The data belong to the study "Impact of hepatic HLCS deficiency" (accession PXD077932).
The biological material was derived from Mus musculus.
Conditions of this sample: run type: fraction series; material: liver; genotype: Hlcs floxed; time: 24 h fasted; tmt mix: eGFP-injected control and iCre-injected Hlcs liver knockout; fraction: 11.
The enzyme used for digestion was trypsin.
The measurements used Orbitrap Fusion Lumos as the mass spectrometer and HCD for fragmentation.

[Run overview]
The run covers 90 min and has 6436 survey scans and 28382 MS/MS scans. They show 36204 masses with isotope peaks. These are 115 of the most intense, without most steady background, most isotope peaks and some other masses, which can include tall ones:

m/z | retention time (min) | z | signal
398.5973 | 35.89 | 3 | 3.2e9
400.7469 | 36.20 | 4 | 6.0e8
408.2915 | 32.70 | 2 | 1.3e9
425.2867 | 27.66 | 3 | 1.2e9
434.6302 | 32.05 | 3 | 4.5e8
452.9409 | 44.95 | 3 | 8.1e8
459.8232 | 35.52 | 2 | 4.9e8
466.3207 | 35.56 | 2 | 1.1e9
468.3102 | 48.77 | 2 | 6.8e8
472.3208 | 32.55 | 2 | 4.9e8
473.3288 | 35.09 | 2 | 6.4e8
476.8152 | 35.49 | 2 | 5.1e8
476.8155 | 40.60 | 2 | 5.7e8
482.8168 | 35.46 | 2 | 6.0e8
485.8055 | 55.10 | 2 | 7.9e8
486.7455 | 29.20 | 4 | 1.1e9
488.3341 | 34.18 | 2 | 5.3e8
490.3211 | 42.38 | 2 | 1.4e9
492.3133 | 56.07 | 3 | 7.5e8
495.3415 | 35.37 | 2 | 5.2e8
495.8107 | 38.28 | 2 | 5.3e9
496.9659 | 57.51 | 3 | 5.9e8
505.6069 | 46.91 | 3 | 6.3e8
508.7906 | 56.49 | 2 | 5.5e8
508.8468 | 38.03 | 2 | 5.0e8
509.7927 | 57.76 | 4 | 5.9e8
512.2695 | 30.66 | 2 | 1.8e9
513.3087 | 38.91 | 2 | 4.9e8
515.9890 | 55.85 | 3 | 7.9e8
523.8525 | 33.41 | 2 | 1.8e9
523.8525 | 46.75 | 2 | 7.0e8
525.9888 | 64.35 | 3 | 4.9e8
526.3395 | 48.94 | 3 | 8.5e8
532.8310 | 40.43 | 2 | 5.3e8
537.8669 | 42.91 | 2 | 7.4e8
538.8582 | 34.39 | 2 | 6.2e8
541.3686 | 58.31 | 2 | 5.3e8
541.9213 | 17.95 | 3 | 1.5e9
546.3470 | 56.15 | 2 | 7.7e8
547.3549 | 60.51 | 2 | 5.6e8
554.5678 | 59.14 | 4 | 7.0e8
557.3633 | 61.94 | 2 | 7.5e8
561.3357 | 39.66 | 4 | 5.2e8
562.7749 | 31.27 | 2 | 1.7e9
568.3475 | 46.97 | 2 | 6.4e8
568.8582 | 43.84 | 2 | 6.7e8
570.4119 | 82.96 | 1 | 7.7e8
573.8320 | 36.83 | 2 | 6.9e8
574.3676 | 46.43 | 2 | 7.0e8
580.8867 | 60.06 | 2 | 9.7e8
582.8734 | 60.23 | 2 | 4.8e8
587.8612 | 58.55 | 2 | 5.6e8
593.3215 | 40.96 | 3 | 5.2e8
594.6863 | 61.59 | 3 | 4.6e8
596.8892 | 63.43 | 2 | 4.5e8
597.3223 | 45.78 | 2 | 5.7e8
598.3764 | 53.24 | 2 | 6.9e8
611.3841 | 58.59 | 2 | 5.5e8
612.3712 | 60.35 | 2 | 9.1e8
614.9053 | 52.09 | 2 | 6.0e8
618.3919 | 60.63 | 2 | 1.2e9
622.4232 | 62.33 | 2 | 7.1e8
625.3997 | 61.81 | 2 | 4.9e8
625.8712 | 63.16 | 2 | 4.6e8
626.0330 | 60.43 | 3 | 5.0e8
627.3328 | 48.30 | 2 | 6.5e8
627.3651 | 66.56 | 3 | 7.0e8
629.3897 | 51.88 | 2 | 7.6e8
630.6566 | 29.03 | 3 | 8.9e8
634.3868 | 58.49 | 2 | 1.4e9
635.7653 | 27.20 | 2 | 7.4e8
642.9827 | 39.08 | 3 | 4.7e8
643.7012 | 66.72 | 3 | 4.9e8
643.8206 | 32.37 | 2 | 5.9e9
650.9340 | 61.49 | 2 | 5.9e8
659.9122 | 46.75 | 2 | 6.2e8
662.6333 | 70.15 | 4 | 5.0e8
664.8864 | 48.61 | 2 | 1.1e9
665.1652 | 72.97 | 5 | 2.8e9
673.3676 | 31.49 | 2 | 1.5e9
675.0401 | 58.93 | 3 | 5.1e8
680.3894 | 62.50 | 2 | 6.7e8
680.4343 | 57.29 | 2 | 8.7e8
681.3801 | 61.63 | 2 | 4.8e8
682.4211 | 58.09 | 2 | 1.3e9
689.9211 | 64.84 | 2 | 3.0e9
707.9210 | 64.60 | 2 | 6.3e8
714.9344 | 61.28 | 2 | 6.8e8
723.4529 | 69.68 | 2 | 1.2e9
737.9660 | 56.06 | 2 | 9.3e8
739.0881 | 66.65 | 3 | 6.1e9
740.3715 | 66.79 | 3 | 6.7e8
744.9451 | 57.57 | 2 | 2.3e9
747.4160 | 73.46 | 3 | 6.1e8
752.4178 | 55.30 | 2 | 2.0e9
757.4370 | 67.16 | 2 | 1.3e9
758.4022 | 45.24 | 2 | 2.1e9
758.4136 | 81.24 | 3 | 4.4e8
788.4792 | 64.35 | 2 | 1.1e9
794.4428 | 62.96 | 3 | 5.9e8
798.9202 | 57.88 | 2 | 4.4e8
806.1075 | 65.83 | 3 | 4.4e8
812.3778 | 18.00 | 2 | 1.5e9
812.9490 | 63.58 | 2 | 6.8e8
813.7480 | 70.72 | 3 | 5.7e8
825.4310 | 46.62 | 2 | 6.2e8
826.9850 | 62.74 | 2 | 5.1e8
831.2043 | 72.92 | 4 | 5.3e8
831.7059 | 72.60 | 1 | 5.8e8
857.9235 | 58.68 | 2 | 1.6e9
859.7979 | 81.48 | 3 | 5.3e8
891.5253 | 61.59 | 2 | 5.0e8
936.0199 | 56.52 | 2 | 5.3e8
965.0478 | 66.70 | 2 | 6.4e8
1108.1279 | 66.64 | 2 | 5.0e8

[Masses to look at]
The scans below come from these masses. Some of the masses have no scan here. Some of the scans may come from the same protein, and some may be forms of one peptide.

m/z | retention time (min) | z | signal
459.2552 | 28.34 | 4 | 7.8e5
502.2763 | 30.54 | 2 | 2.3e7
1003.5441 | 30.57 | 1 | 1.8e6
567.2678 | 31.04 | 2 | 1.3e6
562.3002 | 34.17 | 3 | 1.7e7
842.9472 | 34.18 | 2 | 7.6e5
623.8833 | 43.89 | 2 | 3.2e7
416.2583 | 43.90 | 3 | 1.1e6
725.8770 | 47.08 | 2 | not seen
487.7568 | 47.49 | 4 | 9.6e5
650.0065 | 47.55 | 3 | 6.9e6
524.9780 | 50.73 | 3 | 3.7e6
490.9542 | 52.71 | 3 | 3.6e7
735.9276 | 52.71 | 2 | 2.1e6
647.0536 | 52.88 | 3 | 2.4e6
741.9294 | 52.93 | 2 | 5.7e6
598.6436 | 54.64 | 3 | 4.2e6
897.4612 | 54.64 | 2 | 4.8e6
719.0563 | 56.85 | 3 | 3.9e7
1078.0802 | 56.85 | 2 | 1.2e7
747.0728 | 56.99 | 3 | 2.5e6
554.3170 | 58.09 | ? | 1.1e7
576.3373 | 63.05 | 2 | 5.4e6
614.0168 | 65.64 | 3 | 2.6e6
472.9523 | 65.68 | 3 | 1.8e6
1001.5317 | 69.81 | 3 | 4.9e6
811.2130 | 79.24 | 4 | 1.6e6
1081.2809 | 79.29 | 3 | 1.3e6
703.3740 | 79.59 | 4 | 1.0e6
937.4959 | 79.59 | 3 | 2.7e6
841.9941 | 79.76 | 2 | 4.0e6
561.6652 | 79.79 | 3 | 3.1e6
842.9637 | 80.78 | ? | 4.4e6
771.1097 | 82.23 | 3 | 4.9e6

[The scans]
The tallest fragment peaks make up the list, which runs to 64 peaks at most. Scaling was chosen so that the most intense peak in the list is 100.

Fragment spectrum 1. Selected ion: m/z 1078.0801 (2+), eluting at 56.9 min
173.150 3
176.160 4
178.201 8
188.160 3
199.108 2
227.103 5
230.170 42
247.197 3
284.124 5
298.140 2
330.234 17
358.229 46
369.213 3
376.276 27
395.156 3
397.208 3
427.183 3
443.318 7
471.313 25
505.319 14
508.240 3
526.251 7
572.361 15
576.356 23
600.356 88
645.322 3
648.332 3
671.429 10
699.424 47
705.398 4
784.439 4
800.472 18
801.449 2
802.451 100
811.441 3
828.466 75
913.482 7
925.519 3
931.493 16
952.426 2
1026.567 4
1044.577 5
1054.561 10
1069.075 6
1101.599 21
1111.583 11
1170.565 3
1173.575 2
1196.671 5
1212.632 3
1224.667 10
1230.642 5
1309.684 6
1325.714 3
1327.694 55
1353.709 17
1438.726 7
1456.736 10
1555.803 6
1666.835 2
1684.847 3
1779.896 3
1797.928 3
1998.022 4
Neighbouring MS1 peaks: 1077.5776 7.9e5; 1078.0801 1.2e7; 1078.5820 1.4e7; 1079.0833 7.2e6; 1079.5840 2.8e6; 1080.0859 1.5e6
What it could be: {"[TMT6plex]-QLEVEPEGLEPEAEK[TMT6plex]": 0.99}
Protein: Lon protease homolog, mitochondrial (Lonp1, Q8CGK3)
Peak labels:
- internal EP-CO, 199.108
- internal EP, 227.103
- whole tag, 230.170
- internal PEG, 284.124
- internal PEA, 298.140
- a1, 330.234
- b1, 358.229
- y1, 376.276
- internal PEGL, 397.208
- internal EPEA, 427.183
- a2, 443.318
- b2, 471.313
- y2, 505.319
- internal PEGLE, 526.251
- a3, 572.361
- y3, 576.356
- b3, 600.356
- a4, 671.429
- b4, 699.424
- y4, 705.398
- y5-H2O, 784.439
- a5, 800.472
- y5, 802.451
- b5-NH3, 811.441
- b5, 828.466
- y6-H2O, 913.482
- b6, 925.519
- y6, 931.493
- y7-H2O, 1026.567
- y7, 1044.577
- b7, 1054.561
- parent-H2O++, 1069.075
- y8, 1101.599
- b8, 1111.583
- a9, 1196.671
- y9-H2O, 1212.632
- b9, 1224.667
- y9, 1230.642
- y10-H2O, 1309.684
- a10, 1325.714
- y10, 1327.694
- b10, 1353.709
- y11-H2O, 1438.726
- y11, 1456.736
- y12, 1555.803
- y13-H2O, 1666.835
- y13, 1684.847
- b14, 1779.896
- y14, 1797.928

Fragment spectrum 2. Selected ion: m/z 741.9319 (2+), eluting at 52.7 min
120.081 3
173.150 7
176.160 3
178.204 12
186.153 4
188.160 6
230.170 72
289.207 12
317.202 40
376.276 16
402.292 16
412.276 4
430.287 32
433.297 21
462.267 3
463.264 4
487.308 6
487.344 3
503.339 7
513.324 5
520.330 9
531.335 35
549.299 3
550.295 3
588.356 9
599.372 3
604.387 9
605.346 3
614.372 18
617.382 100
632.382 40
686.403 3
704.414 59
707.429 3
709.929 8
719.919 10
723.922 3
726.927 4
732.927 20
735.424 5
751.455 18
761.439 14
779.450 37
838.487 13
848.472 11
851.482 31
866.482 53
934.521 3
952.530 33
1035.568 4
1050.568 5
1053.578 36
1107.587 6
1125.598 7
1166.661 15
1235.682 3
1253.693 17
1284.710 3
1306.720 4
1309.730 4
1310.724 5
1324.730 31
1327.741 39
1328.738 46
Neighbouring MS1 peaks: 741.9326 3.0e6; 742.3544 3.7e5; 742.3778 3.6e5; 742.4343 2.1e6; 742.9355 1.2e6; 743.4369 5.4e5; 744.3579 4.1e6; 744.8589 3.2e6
What it could be: {"[TMT6plex]-SLTTFSPSGK[TMT6plex]": 0.99}
Protein: Proteasome subunit alpha type-2 (Psma2, P49722)
Peak labels:
- immonium F, 120.081
- whole tag, 230.170
- a1, 289.207
- b1, 317.202
- y1, 376.276
- a2, 402.292
- b2-H2O, 412.276
- b2, 430.287
- y2, 433.297
- a3, 503.339
- b3-H2O, 513.324
- y3, 520.330
- b3, 531.335
- y4-H2O, 599.372
- a4, 604.387
- b4-H2O, 614.372
- y4, 617.382
- b4, 632.382
- y5-H2O, 686.403
- y5, 704.414
- parent-H2O++, 732.927
- a5, 751.455
- b5-H2O, 761.439
- b5, 779.450
- a6, 838.487
- b6-H2O, 848.472
- y6, 851.482
- b6, 866.482
- y7-H2O, 934.521
- y7, 952.530
- y8-H2O, 1035.568
- b8, 1050.568
- y8, 1053.578
- b9, 1107.587
- y9, 1166.661

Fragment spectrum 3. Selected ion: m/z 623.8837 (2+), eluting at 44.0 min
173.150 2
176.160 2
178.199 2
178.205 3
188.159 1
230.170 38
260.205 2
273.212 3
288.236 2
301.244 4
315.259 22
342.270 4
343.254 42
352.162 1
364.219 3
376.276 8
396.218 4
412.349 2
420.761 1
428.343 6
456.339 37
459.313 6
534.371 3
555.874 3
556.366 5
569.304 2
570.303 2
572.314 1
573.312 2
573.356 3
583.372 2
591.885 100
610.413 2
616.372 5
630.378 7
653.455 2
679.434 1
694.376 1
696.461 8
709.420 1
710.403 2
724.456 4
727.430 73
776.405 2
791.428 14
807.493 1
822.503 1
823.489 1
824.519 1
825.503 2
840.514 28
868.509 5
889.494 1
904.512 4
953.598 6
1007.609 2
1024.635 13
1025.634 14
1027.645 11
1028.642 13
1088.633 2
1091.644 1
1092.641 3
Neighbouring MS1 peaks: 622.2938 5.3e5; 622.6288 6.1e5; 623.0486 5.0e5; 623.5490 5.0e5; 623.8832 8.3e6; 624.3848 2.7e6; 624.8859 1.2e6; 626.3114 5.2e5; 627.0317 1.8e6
What it could be: {"[TMT6plex]-ILPGNM[Oxidation]K[TMT6plex]": 0.99}
Protein: Alanine--tRNA ligase, cytoplasmic (Aars1, Q8BGQ7)
Peak labels:
- whole tag, 230.170
- a1, 315.259
- b1, 343.254
- y5-CH4SO++, 364.219
- y1, 376.276
- y5++, 396.218
- a2, 428.343
- b2, 456.339
- y2-CH4SO, 459.313
- y3-CH4SO, 573.356
- parent-CH4SO++, 591.885
- b4, 610.413
- y4-CH4SO, 630.378
- y4, 694.376
- a5, 696.461
- b5, 724.456
- y5-CH4SO, 727.430
- y5, 791.428
- b6-CH4SO, 807.493
- y6-CH4SO, 840.514
- y6, 904.512

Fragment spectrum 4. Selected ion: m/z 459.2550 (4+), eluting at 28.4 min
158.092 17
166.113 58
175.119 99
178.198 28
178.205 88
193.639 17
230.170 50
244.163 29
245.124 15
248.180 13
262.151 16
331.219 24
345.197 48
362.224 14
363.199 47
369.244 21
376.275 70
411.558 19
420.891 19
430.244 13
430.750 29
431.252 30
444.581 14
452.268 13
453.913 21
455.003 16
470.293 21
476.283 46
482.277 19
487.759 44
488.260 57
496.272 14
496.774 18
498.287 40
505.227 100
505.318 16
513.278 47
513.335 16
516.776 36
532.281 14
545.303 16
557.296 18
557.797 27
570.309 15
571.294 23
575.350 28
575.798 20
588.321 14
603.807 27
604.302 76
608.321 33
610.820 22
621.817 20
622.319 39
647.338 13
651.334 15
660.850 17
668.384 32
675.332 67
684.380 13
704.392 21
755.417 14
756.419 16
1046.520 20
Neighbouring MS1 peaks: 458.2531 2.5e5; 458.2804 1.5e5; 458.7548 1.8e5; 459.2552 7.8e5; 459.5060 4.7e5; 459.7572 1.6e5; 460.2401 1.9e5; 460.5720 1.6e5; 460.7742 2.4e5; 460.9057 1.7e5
What it could be: {"[TMT6plex]-REIGSSDREVLTSR": 0.99}
Protein: Polyribonucleotide nucleotidyltransferase 1, mitochondrial (Pnpt1, Q8K1R3)
Peak labels:
- y1-NH3, 158.092
- y1, 175.119
- b1++, 193.639
- whole tag, 230.170
- y2-NH3, 245.124
- y2, 262.151
- y3, 363.199
- b6++, 430.244
- y7++, 430.750
- y7++ iso1, 431.252
- y4, 476.283
- b7++, 487.759
- y8++, 488.260
- b2-NH3, 498.287
- b8-NH3++, 557.296
- y5, 575.350
- y11++, 603.807
- b9-NH3++, 621.817
- y6, 704.392
- b5-NH3, 755.417

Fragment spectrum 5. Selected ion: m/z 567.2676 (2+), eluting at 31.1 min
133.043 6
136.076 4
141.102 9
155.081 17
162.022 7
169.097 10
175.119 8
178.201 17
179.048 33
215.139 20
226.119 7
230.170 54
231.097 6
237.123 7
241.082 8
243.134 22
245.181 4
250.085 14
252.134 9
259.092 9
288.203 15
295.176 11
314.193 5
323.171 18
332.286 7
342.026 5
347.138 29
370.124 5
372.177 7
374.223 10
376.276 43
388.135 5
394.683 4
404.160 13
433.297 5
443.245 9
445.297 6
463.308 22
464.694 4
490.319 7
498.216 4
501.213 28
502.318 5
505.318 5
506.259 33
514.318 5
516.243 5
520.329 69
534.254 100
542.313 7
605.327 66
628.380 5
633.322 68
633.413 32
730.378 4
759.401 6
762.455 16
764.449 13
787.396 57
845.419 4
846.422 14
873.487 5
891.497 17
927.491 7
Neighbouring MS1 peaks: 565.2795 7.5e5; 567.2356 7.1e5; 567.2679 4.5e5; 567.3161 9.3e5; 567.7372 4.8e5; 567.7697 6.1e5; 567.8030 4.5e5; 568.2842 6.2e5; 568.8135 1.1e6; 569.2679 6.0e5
What it could be: {"[TMT6plex]-GSC[Carbamidomethyl]VPGPAC[Carbamidomethyl]": 0.99}
Protein: Isoleucine--tRNA ligase, cytoplasmic (Iars1, Q8BU30)
Peak labels:
- immonium C(cam), 133.043
- y1, 179.048
- internal GPA, 226.119
- whole tag, 230.170
- y2, 250.085
- internal PGP, 252.134
- internal PGPA, 323.171
- y3, 347.138
- b2, 374.223
- y4, 404.160
- y5, 501.213
- a3, 506.259
- b3-H2O, 516.243
- b3, 534.254
- a4, 605.327
- b4, 633.322
- b5, 730.378
- a6, 759.401
- b6, 787.396

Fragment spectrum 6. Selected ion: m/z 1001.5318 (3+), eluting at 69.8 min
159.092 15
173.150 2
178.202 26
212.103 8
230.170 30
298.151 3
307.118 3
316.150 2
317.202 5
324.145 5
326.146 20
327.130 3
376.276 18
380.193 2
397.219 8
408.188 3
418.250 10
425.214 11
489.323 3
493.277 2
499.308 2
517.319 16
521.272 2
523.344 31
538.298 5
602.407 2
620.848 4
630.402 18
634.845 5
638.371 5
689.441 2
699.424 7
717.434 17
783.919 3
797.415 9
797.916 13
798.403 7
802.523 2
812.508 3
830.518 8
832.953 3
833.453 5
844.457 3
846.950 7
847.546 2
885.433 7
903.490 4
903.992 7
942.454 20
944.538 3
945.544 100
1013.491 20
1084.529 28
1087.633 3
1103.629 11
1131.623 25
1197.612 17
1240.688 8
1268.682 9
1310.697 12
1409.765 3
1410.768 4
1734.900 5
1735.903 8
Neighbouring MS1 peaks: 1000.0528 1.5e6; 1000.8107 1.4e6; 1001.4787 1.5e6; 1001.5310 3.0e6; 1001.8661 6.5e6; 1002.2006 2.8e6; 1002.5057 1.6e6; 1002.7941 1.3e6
What it could be: {"[TMT6plex]-STVLSLDWHPNNVLLAAGSC[Carbamidomethyl]DFK[TMT6plex]": 0.99}
Protein: Actin-related protein 2/3 complex subunit 1A (Arpc1a, Q9R0Q6) (or a close relative)
Peak labels:
- immonium W, 159.092
- internal PN, 212.103
- whole tag, 230.170
- internal SLD, 316.150
- b1, 317.202
- internal WH, 324.145
- internal PNN, 326.146
- y1, 376.276
- b2, 418.250
- internal PNNV, 425.214
- a3, 489.323
- b3-H2O, 499.308
- b3, 517.319
- y2, 523.344
- internal PNNVL, 538.298
- a4, 602.407
- b4, 630.402
- b9++, 634.845
- y3, 638.371
- a5, 689.441
- b5-H2O, 699.424
- b5, 717.434
- b12++, 797.415
- b12++ iso1, 797.916
- y4, 798.403
- a6, 802.523
- b6-H2O, 812.508
- b6, 830.518
- b13++, 846.950
- y5, 885.433
- b14++, 903.490
- b14++ iso1, 903.992
- y6, 942.454
- b7, 945.544
- y7, 1013.491
- y8, 1084.529
- a8, 1103.629
- b8, 1131.623
- y9, 1197.612
- a9, 1240.688
- b9, 1268.682
- y10, 1310.697
- y11, 1409.765
- y11 iso1, 1410.768
- y14, 1734.900
- y14 iso1, 1735.903

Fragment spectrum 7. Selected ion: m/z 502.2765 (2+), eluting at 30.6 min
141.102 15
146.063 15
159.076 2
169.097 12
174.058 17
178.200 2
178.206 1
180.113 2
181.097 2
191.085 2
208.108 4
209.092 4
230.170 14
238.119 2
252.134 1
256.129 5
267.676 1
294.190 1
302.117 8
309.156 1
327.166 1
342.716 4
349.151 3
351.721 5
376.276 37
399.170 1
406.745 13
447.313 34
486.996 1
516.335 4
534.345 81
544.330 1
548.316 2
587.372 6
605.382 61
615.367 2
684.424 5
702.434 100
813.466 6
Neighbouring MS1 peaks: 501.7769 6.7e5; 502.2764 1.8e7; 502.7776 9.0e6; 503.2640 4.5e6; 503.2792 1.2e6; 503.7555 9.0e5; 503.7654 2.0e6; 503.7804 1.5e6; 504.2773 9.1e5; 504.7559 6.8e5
What it could be: {"[Acetyl]-MQPASAK[TMT6plex]": 0.99}
Protein: Prostaglandin E synthase 3 (Ptges3, Q9R0Q7)
Peak labels:
- internal PA-CO, 141.102
- a1, 146.063
- internal AS, 159.076
- internal PA, 169.097
- b1, 174.058
- whole tag, 230.170
- internal PAS-H2O, 238.119
- internal PAS, 256.129
- y4-H2O++, 294.190
- b2, 302.117
- internal PASA, 327.166
- y5-H2O++, 342.716
- y5++, 351.721
- y1, 376.276
- b3, 399.170
- y6-H2O++, 406.745
- y2, 447.313
- y3-H2O, 516.335
- y3, 534.345
- y4-H2O, 587.372
- y4, 605.382
- y5-H2O, 684.424
- y5, 702.434
- y6-NH3, 813.466

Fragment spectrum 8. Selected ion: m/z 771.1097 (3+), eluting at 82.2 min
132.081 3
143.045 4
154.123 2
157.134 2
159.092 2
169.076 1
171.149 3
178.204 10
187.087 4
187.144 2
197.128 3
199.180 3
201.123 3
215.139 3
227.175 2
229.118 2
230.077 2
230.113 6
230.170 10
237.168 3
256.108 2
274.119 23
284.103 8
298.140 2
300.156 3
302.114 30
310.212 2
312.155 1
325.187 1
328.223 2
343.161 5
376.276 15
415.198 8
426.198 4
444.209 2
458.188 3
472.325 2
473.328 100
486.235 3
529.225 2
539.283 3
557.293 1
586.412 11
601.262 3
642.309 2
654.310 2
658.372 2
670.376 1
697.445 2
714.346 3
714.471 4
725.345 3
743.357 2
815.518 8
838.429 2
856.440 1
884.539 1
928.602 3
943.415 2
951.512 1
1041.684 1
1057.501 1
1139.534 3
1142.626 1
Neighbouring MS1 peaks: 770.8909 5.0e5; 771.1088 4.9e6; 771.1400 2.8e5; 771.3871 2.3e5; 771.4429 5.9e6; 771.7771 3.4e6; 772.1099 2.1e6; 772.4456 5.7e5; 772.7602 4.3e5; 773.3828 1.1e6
What it could be: {"DWLADINDITILLTQIPK[TMT6plex]": 0.99}
Protein: Lysosomal acid lipase/cholesteryl ester hydrolase (Lipa, Q9Z0M5)
Peak labels:
- immonium W, 159.092
- internal IT-CO, 187.144
- internal IT-H2O, 197.128
- internal IL-CO, 199.180
- internal DI-CO, 201.123
- internal IT, 215.139
- internal IL, 227.175
- internal DI, 229.118
- internal ND, 230.077
- internal TQ, 230.113
- whole tag, 230.170
- y2++, 237.168
- a2, 274.119
- b2-H2O, 284.103
- internal LAD, 300.156
- b2, 302.114
- internal ITI-H2O, 310.212
- internal ITI, 328.223
- internal DIN, 343.161
- y1, 376.276
- b3, 415.198
- internal NDIT, 444.209
- internal DIND, 458.188
- y2, 473.328
- b4, 486.235
- y3, 586.412
- b5, 601.262
- y4-NH3, 697.445
- b6, 714.346
- y4, 714.471
- y5, 815.518
- y6, 928.602
- b8, 943.415
- y7, 1041.684
- b10-H2O, 1139.534

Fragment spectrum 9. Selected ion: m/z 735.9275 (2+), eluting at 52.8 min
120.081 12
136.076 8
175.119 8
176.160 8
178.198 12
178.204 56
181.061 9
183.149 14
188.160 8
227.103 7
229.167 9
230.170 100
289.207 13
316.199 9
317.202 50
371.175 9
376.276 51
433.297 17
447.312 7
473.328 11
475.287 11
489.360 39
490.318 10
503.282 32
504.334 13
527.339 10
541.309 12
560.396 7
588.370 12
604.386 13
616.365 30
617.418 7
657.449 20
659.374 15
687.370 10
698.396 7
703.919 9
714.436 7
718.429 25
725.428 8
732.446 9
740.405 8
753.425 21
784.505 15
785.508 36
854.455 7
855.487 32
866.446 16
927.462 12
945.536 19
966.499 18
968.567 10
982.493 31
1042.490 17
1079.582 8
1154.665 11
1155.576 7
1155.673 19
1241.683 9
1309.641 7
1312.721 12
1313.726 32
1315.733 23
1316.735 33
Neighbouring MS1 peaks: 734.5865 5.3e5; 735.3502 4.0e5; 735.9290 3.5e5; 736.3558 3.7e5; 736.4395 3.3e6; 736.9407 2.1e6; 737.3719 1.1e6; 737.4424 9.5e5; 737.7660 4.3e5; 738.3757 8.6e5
What it could be: {"[TMT6plex]-SWLHNDLK[TMT6plex]": 0.99}
Protein: NADH-ubiquinone oxidoreductase 75 kDa subunit, mitochondrial (Ndufs1, Q91VD9)
Peak labels:
- whole tag, 230.170
- a1, 289.207
- b1, 317.202
- y1, 376.276
- a2, 475.287
- y2, 489.360
- b2, 503.282
- a3, 588.370
- y3, 604.386
- b3, 616.365
- y4, 718.429
- a4, 725.428
- b4, 753.425
- y5, 855.487
- y6, 968.567
- b6, 982.493
Likely also present: [TMT6plex]-SPIC[Carbamidomethyl]PALAGK[TMT6plex], charge 2, m/z 736.44; its peaks: y2 433.297, y3 504.334, b3 527.339, y4 617.418, b4 687.370, y6 785.508, y7 945.536, y9 1155.673

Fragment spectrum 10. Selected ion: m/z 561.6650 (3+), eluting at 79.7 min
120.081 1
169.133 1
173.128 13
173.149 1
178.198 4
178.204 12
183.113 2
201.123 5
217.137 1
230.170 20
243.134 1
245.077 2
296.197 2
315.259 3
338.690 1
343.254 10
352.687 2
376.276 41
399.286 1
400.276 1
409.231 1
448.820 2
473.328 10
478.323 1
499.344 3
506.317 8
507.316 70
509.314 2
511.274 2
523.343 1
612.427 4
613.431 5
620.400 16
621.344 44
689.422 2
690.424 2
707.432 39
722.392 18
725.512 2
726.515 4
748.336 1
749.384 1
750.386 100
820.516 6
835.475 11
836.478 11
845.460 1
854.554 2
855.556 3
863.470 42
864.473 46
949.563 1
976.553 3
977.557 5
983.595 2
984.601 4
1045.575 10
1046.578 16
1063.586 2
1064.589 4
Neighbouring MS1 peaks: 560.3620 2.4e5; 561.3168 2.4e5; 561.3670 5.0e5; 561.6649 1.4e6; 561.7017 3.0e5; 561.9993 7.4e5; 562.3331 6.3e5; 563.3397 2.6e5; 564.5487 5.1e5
What it could be: {"[TMT6plex]-LYDEIISLMK[TMT6plex]": 0.99}
Protein: Lysosomal acid lipase/cholesteryl ester hydrolase (Lipa, Q9Z0M5)
Peak labels:
- internal IS-CO, 173.128
- internal IS-H2O, 183.113
- internal IS, 201.123
- whole tag, 230.170
- internal EI, 243.134
- internal DE, 245.077
- a1, 315.259
- b1, 343.254
- y1, 376.276
- a2, 478.323
- b2, 506.317
- y2, 507.316
- y3, 620.400
- b3, 621.344
- y4-H2O, 689.422
- y4, 707.432
- a4, 722.392
- b4, 750.386
- y5, 820.516
- a5, 835.475
- a5 iso1, 836.478
- b5-H2O, 845.460
- b5, 863.470
- b5 iso1, 864.473
- b6, 976.553
- b7-H2O, 1045.575
- b7, 1063.586
Likely also present: [TMT6plex]-GIVLLEELLPK[TMT6plex], charge 3, m/z 561.37; its peaks: b2 400.276, y2 473.328, b3 499.344, b4 612.427, b5 725.512, b6 854.554, b7 983.595

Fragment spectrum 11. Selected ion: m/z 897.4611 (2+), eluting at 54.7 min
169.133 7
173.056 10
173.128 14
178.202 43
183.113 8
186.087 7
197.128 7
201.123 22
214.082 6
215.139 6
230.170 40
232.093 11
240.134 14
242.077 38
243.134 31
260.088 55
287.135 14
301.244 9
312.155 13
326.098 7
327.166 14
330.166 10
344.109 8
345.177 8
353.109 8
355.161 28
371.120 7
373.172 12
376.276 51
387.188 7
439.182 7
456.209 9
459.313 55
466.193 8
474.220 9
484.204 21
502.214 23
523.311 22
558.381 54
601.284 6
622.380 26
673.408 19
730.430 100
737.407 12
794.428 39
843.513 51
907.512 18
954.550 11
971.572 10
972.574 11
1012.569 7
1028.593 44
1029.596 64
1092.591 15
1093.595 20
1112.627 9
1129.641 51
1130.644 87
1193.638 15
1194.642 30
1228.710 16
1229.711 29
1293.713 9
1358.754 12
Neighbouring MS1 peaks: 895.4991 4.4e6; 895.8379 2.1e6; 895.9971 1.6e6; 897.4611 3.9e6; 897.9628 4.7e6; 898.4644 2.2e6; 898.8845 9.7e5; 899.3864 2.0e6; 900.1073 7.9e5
What it could be: {"DGSLEVTGQLGDVM[Oxidation]K[TMT6plex]": 0.99}
Protein: Lon protease homolog, mitochondrial (Lonp1, Q8CGK3)
Peak labels:
- b2, 173.056
- whole tag, 230.170
- a3, 232.093
- b3-H2O, 242.077
- b3, 260.088
- internal TGQ, 287.135
- internal SLE-H2O, 312.155
- internal SLE, 330.166
- a4, 345.177
- b4-H2O, 355.161
- b4, 373.172
- y1, 376.276
- internal GSLE, 387.188
- y2-CH4SO, 459.313
- a5, 474.220
- b5-H2O, 484.204
- b5, 502.214
- y2, 523.311
- y3-CH4SO, 558.381
- b6, 601.284
- y3, 622.380
- y4-CH4SO, 673.408
- y5-CH4SO, 730.430
- y4, 737.407
- y5, 794.428
- y6-CH4SO, 843.513
- y6, 907.512
- y7-CH4SO, 971.572
- y7-CH4SO iso1, 972.574
- y8-CH4SO, 1028.593
- y8, 1092.591
- y8 iso1, 1093.595
- y9-CH4SO, 1129.641
- y9, 1193.638
- y10-CH4SO, 1228.710

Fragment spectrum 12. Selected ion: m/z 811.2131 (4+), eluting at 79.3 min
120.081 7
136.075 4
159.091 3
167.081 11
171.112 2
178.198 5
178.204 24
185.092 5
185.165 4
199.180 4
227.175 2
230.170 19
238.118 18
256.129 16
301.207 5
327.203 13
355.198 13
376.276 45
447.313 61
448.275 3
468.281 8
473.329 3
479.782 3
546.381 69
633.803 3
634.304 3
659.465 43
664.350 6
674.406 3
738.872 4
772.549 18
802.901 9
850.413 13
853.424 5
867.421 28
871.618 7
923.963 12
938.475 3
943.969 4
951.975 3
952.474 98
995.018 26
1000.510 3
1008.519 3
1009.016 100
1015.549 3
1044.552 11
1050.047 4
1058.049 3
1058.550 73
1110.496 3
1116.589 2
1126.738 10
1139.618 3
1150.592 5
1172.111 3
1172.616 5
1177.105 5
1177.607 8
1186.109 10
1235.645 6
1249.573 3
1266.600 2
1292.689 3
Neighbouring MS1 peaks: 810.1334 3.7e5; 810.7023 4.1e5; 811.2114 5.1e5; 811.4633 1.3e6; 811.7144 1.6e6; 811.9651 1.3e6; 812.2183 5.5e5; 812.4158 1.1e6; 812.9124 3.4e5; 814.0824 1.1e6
What it could be: {"[TMT6plex]-AFSEADMERPLQELGLVPSAVLIVAK[TMT6plex]": 0.99}
Protein: UBX domain-containing protein 1 (Ubxn1, Q922Y1)
Peak labels:
- immonium F, 120.081
- internal PS-H2O, 167.081
- internal LG, 171.112
- internal PS, 185.092
- internal LI-CO, 199.180
- internal LI, 227.175
- whole tag, 230.170
- internal PSA-H2O, 238.118
- internal PSA, 256.129
- b1, 301.207
- internal VPSA, 355.198
- y1, 376.276
- y2, 447.313
- b2, 448.275
- internal PSAVL, 468.281
- y3, 546.381
- b9++, 633.803
- b9++ iso1, 634.304
- y4, 659.465
- b4, 664.350
- b11++, 738.872
- y5, 772.549
- b12++, 802.901
- b6, 850.413
- b13++, 867.421
- y6, 871.618
- b14++, 923.963
- b15-NH3++, 943.969
- b15++, 952.474
- b16-NH3++, 1000.510
- b16++, 1009.016
- b17-NH3++, 1050.047
- b17++, 1058.550
- b8, 1110.496
- y9, 1126.738
- b19++, 1150.592
- b20-H2O++, 1177.105
- b20-NH3++, 1177.607
- b20++, 1186.109
- b21++, 1235.645
- b9-NH3, 1249.573
- b9, 1266.600

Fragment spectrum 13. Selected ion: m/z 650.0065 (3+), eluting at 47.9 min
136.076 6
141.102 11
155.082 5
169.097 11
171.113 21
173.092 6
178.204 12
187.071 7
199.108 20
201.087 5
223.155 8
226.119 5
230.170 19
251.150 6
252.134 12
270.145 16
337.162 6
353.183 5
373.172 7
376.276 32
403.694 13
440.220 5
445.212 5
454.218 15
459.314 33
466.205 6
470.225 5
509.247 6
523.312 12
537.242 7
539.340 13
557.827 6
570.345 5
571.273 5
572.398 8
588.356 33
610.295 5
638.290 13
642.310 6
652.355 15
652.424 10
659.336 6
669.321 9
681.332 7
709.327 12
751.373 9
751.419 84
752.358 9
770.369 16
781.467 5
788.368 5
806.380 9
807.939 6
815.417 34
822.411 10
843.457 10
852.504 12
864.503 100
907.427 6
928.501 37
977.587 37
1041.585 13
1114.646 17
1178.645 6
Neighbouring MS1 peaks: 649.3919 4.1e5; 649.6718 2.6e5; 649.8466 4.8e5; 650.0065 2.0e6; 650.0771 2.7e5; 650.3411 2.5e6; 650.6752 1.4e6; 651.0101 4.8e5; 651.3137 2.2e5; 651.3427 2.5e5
What it could be: {"TPATAEAQHIIYEM[Oxidation]K[TMT6plex]": 0.99}
Protein: Ethanolamine-phosphate phospho-lyase (Etnppl, Q8BWU8)
Peak labels:
- immonium Y, 136.076
- a2, 171.113
- b2, 199.108
- whole tag, 230.170
- b3-H2O, 252.134
- b3, 270.145
- internal AQH, 337.162
- b4-H2O, 353.183
- internal ATAE, 373.172
- y1, 376.276
- b9-H2O++, 445.212
- b9++, 454.218
- y2-CH4SO, 459.314
- internal EAQH, 466.205
- internal PATAE, 470.225
- y2, 523.312
- b6, 571.273
- y3-CH4SO, 588.356
- b7, 642.310
- y3, 652.355
- y4-CH4SO, 751.419
- b8-H2O, 752.358
- b8, 770.369
- y4, 815.417
- y5-CH4SO, 864.503
- b9, 907.427
- y5, 928.501
- y6-CH4SO, 977.587
- y6, 1041.585
- y7-CH4SO, 1114.646
- y7, 1178.645

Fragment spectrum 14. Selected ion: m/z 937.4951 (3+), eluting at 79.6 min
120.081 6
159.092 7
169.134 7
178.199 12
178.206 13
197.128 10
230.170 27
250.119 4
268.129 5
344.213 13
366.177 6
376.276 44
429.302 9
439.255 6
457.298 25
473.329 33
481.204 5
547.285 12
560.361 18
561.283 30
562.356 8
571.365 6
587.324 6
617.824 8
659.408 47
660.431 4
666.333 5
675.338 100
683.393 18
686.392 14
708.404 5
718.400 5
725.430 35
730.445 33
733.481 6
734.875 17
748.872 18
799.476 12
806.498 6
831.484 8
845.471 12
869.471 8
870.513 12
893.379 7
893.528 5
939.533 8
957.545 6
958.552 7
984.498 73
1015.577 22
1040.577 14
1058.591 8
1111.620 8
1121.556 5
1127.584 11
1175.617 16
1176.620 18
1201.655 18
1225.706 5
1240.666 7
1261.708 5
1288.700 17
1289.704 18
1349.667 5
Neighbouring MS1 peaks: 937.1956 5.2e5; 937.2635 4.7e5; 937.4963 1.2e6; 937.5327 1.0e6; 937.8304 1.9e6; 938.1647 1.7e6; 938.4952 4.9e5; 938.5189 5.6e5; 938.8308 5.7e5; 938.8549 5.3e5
What it could be: {"[TMT6plex]-NIPEWDHLDFIWGLDAPWK[TMT6plex]": 0.99}
Protein: Lysosomal acid lipase/cholesteryl ester hydrolase (Lipa, Q9Z0M5)
Peak labels:
- immonium F, 120.081
- immonium W, 159.092
- whole tag, 230.170
- b1, 344.213
- internal DHL, 366.177
- y1, 376.276
- a2, 429.302
- b2, 457.298
- internal DHLD, 481.204
- b7++, 561.283
- y2, 562.356
- b8++, 617.824
- y3, 659.408
- b9-H2O++, 666.333
- b9++, 675.338
- b4, 683.393
- y4, 730.445
- b10++, 748.872
- y5, 845.471
- b5, 869.471
- y6, 958.552
- b6, 984.498
- y7, 1015.577
- b7, 1121.556
- y8, 1201.655
- b9, 1349.667

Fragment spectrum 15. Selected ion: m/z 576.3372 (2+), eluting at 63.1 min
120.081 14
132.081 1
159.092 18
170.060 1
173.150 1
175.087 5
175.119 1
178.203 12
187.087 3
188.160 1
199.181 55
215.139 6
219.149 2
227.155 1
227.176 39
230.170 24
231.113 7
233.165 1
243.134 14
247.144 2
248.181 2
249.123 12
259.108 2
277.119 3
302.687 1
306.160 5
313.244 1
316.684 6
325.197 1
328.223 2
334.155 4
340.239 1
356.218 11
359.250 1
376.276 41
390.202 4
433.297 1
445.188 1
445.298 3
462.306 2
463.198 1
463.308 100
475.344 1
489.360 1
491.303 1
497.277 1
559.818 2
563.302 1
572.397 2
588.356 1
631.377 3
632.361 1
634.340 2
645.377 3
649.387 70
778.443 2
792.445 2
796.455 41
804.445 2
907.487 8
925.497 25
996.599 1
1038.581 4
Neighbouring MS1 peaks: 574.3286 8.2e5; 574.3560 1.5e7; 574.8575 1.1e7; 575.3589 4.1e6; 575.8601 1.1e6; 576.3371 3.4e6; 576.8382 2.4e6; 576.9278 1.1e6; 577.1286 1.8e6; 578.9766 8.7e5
What it could be: {"ILEFWSK[TMT6plex]": 0.99}
Protein: Isoleucine--tRNA ligase, cytoplasmic (Iars1, Q8BU30)
Peak labels:
- immonium F, 120.081
- immonium W, 159.092
- a2, 199.181
- internal LE-CO, 215.139
- b2, 227.176
- whole tag, 230.170
- internal LE, 243.134
- internal EF-CO, 249.123
- internal EF-H2O, 259.108
- internal EF, 277.119
- internal FW-CO, 306.160
- a3, 328.223
- internal FW, 334.155
- b3, 356.218
- y1-NH3, 359.250
- y1, 376.276
- internal LEF, 390.202
- internal EFW-H2O, 445.188
- y2-H2O, 445.298
- internal EFW, 463.198
- y2, 463.308
- y3-H2O, 631.377
- y3-NH3, 632.361
- y3, 649.387
- y4-H2O, 778.443
- y4, 796.455
- y5-H2O, 907.487
- y5, 925.497
- y6, 1038.581

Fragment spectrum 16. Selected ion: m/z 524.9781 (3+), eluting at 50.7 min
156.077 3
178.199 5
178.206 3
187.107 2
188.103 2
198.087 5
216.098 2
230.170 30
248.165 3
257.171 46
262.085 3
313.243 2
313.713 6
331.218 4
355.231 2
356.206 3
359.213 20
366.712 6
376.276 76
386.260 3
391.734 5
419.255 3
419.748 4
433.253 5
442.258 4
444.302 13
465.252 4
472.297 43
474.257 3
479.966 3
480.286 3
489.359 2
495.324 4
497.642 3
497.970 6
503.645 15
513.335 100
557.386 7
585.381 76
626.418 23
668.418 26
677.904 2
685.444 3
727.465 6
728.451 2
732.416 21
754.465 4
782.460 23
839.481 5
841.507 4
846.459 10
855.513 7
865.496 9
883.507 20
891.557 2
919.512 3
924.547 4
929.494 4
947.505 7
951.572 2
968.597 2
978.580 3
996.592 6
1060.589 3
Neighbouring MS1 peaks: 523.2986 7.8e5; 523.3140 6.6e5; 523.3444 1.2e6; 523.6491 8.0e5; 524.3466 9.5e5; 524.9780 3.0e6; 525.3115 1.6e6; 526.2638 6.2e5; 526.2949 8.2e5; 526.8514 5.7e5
What it could be: {"[TMT6plex]-EILM[Oxidation]NTLHK[TMT6plex]": 0.99}
Protein: von Willebrand factor A domain-containing protein 8 (Vwa8, Q8CC88)
Peak labels:
- internal NT-CO, 188.103
- internal NT-H2O, 198.087
- internal NT, 216.098
- whole tag, 230.170
- y2++, 257.171
- internal M[Oxidation]N, 262.085
- y3++, 313.713
- a1, 331.218
- y4-H2O++, 355.231
- b1, 359.213
- y1, 376.276
- a2, 444.302
- b2, 472.297
- y2-H2O, 495.324
- parent-CH4SO+++, 503.645
- y2, 513.335
- a3, 557.386
- b3, 585.381
- y3, 626.418
- b4-CH4SO, 668.418
- y4, 727.465
- b4, 732.416
- b5-CH4SO, 782.460
- y5, 841.507
- b5, 846.459
- b6-CH4SO, 883.507
- a6, 919.512
- y6-CH4SO, 924.547
- b6-H2O, 929.494
- b6, 947.505
- b7-CH4SO, 996.592
- b7, 1060.589

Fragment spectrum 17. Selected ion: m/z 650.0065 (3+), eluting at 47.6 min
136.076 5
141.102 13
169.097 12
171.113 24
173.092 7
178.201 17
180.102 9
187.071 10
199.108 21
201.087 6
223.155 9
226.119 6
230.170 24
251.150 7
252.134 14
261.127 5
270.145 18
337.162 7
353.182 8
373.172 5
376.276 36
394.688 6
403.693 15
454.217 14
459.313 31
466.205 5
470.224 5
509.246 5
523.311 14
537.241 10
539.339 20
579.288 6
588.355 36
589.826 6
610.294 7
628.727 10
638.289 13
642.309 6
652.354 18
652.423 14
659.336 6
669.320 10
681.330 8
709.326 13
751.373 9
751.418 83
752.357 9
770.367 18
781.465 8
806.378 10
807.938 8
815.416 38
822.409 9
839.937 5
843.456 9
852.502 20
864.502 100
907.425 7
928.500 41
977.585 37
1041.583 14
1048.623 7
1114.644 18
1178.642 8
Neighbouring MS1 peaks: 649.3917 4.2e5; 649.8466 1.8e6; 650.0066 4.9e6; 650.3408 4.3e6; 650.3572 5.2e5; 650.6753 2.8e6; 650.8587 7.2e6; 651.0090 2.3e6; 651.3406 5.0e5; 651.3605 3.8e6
The same precursor as scan 13 and at about the same time. The peaks in common include that scan's b9++, y1, y2, y3, y4, y5, y6 and y7.
What it could be: {"TPATAEAQHIIYEM[Oxidation]K[TMT6plex]": 0.99}
Protein: Ethanolamine-phosphate phospho-lyase (Etnppl, Q8BWU8)
Peak labels:
- immonium Y, 136.076
- a2, 171.113
- b2, 199.108
- whole tag, 230.170
- b3-H2O, 252.134
- b3, 270.145
- internal AQH, 337.162
- b4-H2O, 353.182
- internal ATAE, 373.172
- y1, 376.276
- b9++, 454.217
- y2-CH4SO, 459.313
- internal EAQH, 466.205
- internal PATAE, 470.224
- y2, 523.311
- y3-CH4SO, 588.355
- y7++, 589.826
- b7, 642.309
- y3, 652.354
- y4-CH4SO, 751.418
- b8-H2O, 752.357
- b8, 770.367
- y12-CH4SO++, 807.938
- y4, 815.416
- y12++, 839.937
- y5-CH4SO, 864.502
- b9, 907.425
- y5, 928.500
- y6-CH4SO, 977.585
- y6, 1041.583
- y7-CH4SO, 1114.644
- y7, 1178.642

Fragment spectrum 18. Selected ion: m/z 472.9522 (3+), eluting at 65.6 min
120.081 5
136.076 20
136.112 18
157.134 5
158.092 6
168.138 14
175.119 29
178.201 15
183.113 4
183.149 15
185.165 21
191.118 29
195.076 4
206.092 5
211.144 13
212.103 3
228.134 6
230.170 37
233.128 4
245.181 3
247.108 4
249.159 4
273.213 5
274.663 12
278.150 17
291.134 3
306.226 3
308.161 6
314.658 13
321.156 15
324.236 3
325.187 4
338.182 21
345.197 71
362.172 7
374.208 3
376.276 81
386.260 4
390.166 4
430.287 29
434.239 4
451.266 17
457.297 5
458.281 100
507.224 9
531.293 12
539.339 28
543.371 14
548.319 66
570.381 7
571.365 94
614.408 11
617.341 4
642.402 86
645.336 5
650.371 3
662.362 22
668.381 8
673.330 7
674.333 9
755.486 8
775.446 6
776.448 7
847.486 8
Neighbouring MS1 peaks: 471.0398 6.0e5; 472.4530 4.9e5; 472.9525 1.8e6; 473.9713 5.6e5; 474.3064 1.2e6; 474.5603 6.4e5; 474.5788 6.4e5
What it could be: {"[TMT6plex]-DIIALNPLYR": 0.99}
Protein: Lon protease homolog, mitochondrial (Lonp1, Q8CGK3)
Peak labels:
- immonium Y, 136.076
- y1-NH3, 158.092
- y1, 175.119
- internal PL-CO, 183.149
- internal PL, 211.144
- internal NP, 212.103
- internal LN, 228.134
- whole tag, 230.170
- y4++, 274.663
- y2-NH3, 321.156
- internal LNP, 325.187
- y2, 338.182
- b1, 345.197
- internal PLY, 374.208
- a2, 430.287
- y3-NH3, 434.239
- y3, 451.266
- b2, 458.281
- y4-NH3, 531.293
- a3, 543.371
- y4, 548.319
- b3, 571.365
- a4, 614.408
- b4, 642.402
- y5-NH3, 645.336
- y5, 662.362
- b5, 755.486
- y6, 775.446

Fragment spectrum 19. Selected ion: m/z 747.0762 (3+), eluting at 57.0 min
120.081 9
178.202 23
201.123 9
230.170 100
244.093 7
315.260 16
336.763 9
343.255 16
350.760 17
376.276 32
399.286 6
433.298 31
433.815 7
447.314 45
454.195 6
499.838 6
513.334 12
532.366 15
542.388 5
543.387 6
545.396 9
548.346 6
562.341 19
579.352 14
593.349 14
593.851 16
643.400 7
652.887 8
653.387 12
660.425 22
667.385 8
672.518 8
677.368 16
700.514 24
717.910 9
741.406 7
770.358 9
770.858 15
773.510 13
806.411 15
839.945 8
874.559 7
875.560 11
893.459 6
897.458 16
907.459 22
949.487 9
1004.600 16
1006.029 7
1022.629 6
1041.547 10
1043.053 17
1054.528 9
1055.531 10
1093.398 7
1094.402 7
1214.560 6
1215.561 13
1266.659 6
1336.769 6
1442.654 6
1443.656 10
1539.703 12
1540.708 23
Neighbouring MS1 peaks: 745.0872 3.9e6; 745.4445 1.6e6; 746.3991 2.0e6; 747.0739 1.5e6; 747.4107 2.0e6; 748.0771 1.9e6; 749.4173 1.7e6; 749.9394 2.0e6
What it could be: {"[TMT6plex]-IK[TMT6plex]PPMC[Carbamidomethyl]FTEDDAK[TMT6plex]": 0.99}
Protein: Ethanolamine-phosphate phospho-lyase (Etnppl, Q8BWU8)
Peak labels:
- immonium F, 120.081
- whole tag, 230.170
- a1, 315.260
- b1, 343.255
- b2++, 350.760
- y1, 376.276
- b3++, 399.286
- y2, 447.314
- b5++, 513.334
- y3, 562.341
- b6++, 593.349
- b6++ iso1, 593.851
- a2, 672.518
- y4, 677.368
- b2, 700.514
- parent-NH3+++, 741.406
- y11++, 770.358
- y11++ iso1, 770.858
- y5, 806.411
- y6, 907.459
- y7, 1054.528
- y7 iso1, 1055.531
- y8, 1214.560
- y10, 1442.654
- y10 iso1, 1443.656
- y11, 1539.703

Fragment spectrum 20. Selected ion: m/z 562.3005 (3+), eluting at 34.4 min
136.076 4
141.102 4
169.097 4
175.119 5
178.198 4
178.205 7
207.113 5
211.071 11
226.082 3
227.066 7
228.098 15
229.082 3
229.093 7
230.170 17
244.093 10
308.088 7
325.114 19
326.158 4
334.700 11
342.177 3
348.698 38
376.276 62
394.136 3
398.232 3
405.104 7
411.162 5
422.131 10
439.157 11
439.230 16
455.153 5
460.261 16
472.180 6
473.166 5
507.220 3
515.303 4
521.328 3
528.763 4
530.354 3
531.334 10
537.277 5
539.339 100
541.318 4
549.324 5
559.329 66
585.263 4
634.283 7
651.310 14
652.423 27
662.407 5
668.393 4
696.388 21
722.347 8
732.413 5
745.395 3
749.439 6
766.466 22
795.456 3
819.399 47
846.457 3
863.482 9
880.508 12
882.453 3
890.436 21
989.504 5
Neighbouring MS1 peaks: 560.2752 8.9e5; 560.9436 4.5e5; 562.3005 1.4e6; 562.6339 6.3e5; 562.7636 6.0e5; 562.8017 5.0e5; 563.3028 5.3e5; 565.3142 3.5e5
What it could be: {"[TMT6plex]-ETVHVAPAPDTYR": 0.99}
Protein: Ethanolamine-phosphate phospho-lyase (Etnppl, Q8BWU8)
Peak labels:
- immonium Y, 136.076
- y1, 175.119
- whole tag, 230.170
- y5++, 326.158
- b4++, 348.698
- b5++, 398.232
- y3, 439.230
- b2, 460.261
- a3, 531.334
- b3-H2O, 541.318
- b3, 559.329
- y5-NH3, 634.283
- y5, 651.310
- a4, 668.393
- b4, 696.388
- y6, 722.347
- b5, 795.456
- y7, 819.399
- y8, 890.436
- y9, 989.504

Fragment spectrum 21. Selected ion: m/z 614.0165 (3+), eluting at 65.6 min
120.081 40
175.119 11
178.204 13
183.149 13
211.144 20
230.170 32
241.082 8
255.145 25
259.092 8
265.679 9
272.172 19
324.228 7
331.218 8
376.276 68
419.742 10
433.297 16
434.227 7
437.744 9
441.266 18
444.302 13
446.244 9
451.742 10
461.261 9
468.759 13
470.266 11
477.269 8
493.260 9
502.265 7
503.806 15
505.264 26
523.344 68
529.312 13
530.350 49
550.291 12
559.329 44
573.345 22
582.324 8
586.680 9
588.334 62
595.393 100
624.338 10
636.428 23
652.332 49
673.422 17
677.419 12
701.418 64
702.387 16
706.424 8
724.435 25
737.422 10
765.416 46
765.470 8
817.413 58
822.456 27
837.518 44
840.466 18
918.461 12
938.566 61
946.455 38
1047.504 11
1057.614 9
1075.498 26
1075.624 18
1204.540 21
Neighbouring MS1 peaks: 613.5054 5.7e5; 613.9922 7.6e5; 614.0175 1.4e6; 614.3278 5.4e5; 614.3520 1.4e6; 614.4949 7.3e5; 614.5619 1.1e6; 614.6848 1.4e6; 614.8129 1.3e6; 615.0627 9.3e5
What it could be: {"[TMT6plex]-GM[Oxidation]AFLHTLEPLIPR": 0.99}
Protein: Scaffold protein ILK (Ilk, O55222)
Peak labels:
- immonium F, 120.081
- y1, 175.119
- whole tag, 230.170
- y2-NH3, 255.145
- y2, 272.172
- internal PLI, 324.228
- b2, 434.227
- b3-CH4SO, 441.266
- b6++, 451.742
- a3, 477.269
- b7-H2O++, 493.260
- b7++, 502.265
- b3, 505.264
- y9-H2O++, 529.312
- b4-CH4SO, 588.334
- y5, 595.393
- a4, 624.338
- b4, 652.332
- b5-CH4SO, 701.418
- y6-H2O, 706.424
- y6, 724.435
- a5, 737.422
- b5, 765.416
- y7, 837.518
- y8, 938.566
- y9-H2O, 1057.614
- y9, 1075.624

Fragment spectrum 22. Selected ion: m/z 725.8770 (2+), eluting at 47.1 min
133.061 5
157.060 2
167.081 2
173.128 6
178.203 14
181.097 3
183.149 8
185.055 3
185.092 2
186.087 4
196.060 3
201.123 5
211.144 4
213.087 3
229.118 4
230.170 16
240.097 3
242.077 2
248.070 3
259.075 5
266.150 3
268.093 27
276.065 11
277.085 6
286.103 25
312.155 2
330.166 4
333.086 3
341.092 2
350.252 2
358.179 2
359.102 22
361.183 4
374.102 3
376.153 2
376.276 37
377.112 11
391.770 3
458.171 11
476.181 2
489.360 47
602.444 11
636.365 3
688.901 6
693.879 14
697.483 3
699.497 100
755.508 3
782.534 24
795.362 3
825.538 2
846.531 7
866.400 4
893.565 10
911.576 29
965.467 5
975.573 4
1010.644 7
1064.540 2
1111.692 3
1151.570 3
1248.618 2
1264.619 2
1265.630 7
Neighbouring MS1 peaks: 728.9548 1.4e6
What it could be: {"DC[Carbamidomethyl]TVEM[Oxidation]PILK[TMT6plex]": 0.99}
Protein: C-terminal-binding protein 1 (Ctbp1, O88712) (or a close relative)
Peak labels:
- internal TV-CO, 173.128
- internal PI-CO, 183.149
- internal TV, 201.123
- internal PI, 211.144
- internal VE, 229.118
- whole tag, 230.170
- a2, 248.070
- internal EM[Oxidation]-H2O, 259.075
- b2, 276.065
- internal EM[Oxidation], 277.085
- internal TVE-H2O, 312.155
- internal TVE, 330.166
- internal M[Oxidation]PI, 358.179
- b3-H2O, 359.102
- internal VEM[Oxidation], 376.153
- y1, 376.276
- b3, 377.112
- b4-H2O, 458.171
- b4, 476.181
- y2, 489.360
- y3, 602.444
- parent-CH4SO++, 693.879
- y4, 699.497
- y5-CH4SO, 782.534
- y5, 846.531
- y6-CH4SO, 911.576
- y6, 975.573
- y7-CH4SO, 1010.644
- y8-CH4SO, 1111.692

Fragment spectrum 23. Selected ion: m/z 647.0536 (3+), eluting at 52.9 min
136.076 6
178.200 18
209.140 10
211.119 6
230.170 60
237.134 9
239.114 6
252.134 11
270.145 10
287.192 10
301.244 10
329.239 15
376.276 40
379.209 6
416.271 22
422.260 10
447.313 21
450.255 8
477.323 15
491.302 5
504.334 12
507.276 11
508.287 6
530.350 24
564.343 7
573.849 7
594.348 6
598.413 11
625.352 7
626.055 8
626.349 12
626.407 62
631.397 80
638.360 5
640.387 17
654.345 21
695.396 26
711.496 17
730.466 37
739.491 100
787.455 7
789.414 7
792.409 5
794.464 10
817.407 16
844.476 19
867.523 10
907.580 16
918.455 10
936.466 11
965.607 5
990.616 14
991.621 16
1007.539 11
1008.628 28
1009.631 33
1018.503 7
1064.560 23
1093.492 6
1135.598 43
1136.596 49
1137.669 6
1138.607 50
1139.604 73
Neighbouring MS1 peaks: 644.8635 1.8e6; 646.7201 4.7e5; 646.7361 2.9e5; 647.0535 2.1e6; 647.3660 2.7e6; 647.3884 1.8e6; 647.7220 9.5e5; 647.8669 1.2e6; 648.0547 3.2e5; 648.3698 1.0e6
What it could be: {"[TMT6plex]-VSPLLPATHVTM[Oxidation]AK[TMT6plex]": 0.99}
Protein: Isoleucine--tRNA ligase, mitochondrial (Iars2, Q8BIJ6)
Peak labels:
- whole tag, 230.170
- internal PAT-H2O, 252.134
- internal PAT, 270.145
- a1, 301.244
- b1, 329.239
- y1, 376.276
- b2, 416.271
- y2, 447.313
- y3-CH4SO, 530.350
- b9-H2O++, 564.343
- y3, 594.348
- a4, 598.413
- b4, 626.407
- y4-CH4SO, 631.397
- y4, 695.396
- a5, 711.496
- y5-CH4SO, 730.466
- b5, 739.491
- y5, 794.464
- y6-CH4SO, 867.523
- b7, 907.580
- b8-H2O, 990.616
- b8-H2O iso1, 991.621
- b8, 1008.628
- b8 iso1, 1009.631

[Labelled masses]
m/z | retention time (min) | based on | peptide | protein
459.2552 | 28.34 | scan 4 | [TMT6plex]-REIGSSDREVLTSR | Pnpt1
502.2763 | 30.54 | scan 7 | [Acetyl]-MQPASAK[TMT6plex] | Ptges3
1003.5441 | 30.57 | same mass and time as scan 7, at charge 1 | [Acetyl]-MQPASAK[TMT6plex] | Ptges3
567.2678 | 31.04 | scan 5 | [TMT6plex]-GSC[Carbamidomethyl]VPGPAC[Carbamidomethyl] | Iars1
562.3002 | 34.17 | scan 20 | [TMT6plex]-ETVHVAPAPDTYR | Etnppl
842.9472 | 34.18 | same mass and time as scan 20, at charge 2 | [TMT6plex]-ETVHVAPAPDTYR | Etnppl
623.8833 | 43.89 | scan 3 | [TMT6plex]-ILPGNM[Oxidation]K[TMT6plex] | Aars1
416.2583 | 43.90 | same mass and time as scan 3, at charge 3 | [TMT6plex]-ILPGNM[Oxidation]K[TMT6plex] | Aars1
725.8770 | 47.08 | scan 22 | DC[Carbamidomethyl]TVEM[Oxidation]PILK[TMT6plex] | Ctbp1 (or a close relative)
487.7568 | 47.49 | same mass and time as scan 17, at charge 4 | TPATAEAQHIIYEM[Oxidation]K[TMT6plex] | Etnppl
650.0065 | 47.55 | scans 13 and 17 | TPATAEAQHIIYEM[Oxidation]K[TMT6plex] | Etnppl
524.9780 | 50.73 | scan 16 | [TMT6plex]-EILM[Oxidation]NTLHK[TMT6plex] | Vwa8
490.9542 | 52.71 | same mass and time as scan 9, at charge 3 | [TMT6plex]-SWLHNDLK[TMT6plex] | Ndufs1
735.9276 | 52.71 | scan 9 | [TMT6plex]-SWLHNDLK[TMT6plex] | Ndufs1
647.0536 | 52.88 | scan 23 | [TMT6plex]-VSPLLPATHVTM[Oxidation]AK[TMT6plex] | Iars2
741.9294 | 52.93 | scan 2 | [TMT6plex]-SLTTFSPSGK[TMT6plex] | Psma2
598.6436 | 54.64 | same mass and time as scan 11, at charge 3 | DGSLEVTGQLGDVM[Oxidation]K[TMT6plex] | Lonp1
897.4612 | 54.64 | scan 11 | DGSLEVTGQLGDVM[Oxidation]K[TMT6plex] | Lonp1
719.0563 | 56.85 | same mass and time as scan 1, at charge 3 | [TMT6plex]-QLEVEPEGLEPEAEK[TMT6plex] | Lonp1
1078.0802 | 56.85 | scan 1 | [TMT6plex]-QLEVEPEGLEPEAEK[TMT6plex] | Lonp1
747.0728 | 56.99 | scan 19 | [TMT6plex]-IK[TMT6plex]PPMC[Carbamidomethyl]FTEDDAK[TMT6plex] | Etnppl
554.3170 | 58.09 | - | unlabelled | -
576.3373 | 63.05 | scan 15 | ILEFWSK[TMT6plex] | Iars1
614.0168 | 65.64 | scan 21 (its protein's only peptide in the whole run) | [TMT6plex]-GM[Oxidation]AFLHTLEPLIPR | Ilk (rests on one peptide)
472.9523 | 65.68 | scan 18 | [TMT6plex]-DIIALNPLYR | Lonp1
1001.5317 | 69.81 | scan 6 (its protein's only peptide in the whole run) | [TMT6plex]-STVLSLDWHPNNVLLAAGSC[Carbamidomethyl]DFK[TMT6plex] | Arpc1a (or a close relative) (rests on one peptide)
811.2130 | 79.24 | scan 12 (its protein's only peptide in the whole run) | [TMT6plex]-AFSEADMERPLQELGLVPSAVLIVAK[TMT6plex] | Ubxn1 (rests on one peptide)
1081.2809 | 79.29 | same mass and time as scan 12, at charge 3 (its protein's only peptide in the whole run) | [TMT6plex]-AFSEADMERPLQELGLVPSAVLIVAK[TMT6plex] | Ubxn1 (rests on one peptide)
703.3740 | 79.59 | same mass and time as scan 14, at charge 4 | [TMT6plex]-NIPEWDHLDFIWGLDAPWK[TMT6plex] | Lipa
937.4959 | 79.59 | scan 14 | [TMT6plex]-NIPEWDHLDFIWGLDAPWK[TMT6plex] | Lipa
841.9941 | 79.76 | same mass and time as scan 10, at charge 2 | [TMT6plex]-LYDEIISLMK[TMT6plex] | Lipa
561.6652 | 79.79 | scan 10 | [TMT6plex]-LYDEIISLMK[TMT6plex] | Lipa
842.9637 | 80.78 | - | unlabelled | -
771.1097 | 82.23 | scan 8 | DWLADINDITILLTQIPK[TMT6plex] | Lipa

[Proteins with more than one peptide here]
- Scans 1, 11 and 18: 3 peptides of Lon protease homolog, mitochondrial (Lonp1, Q8CGK3). These scans cover residues 207-221, 291-300 and 786-800 of its 949 residues.
- Scans 5 and 15: 2 peptides of Isoleucine--tRNA ligase, cytoplasmic (Iars1, Q8BU30). These scans cover residues 18-24 and 1072-1080 of its 1262 residues.
- Scans 8, 10 and 14: 3 peptides of Lysosomal acid lipase/cholesteryl ester hydrolase (Lipa, Q9Z0M5). These scans cover residues 343-360 and 366-394 of its 397 residues.
- Scans 13, 17, 19 and 20: 3 peptides of Ethanolamine-phosphate phospho-lyase (Etnppl, Q8BWU8). These scans cover residues 163-175, 379-393 and 411-423 of its 499 residues.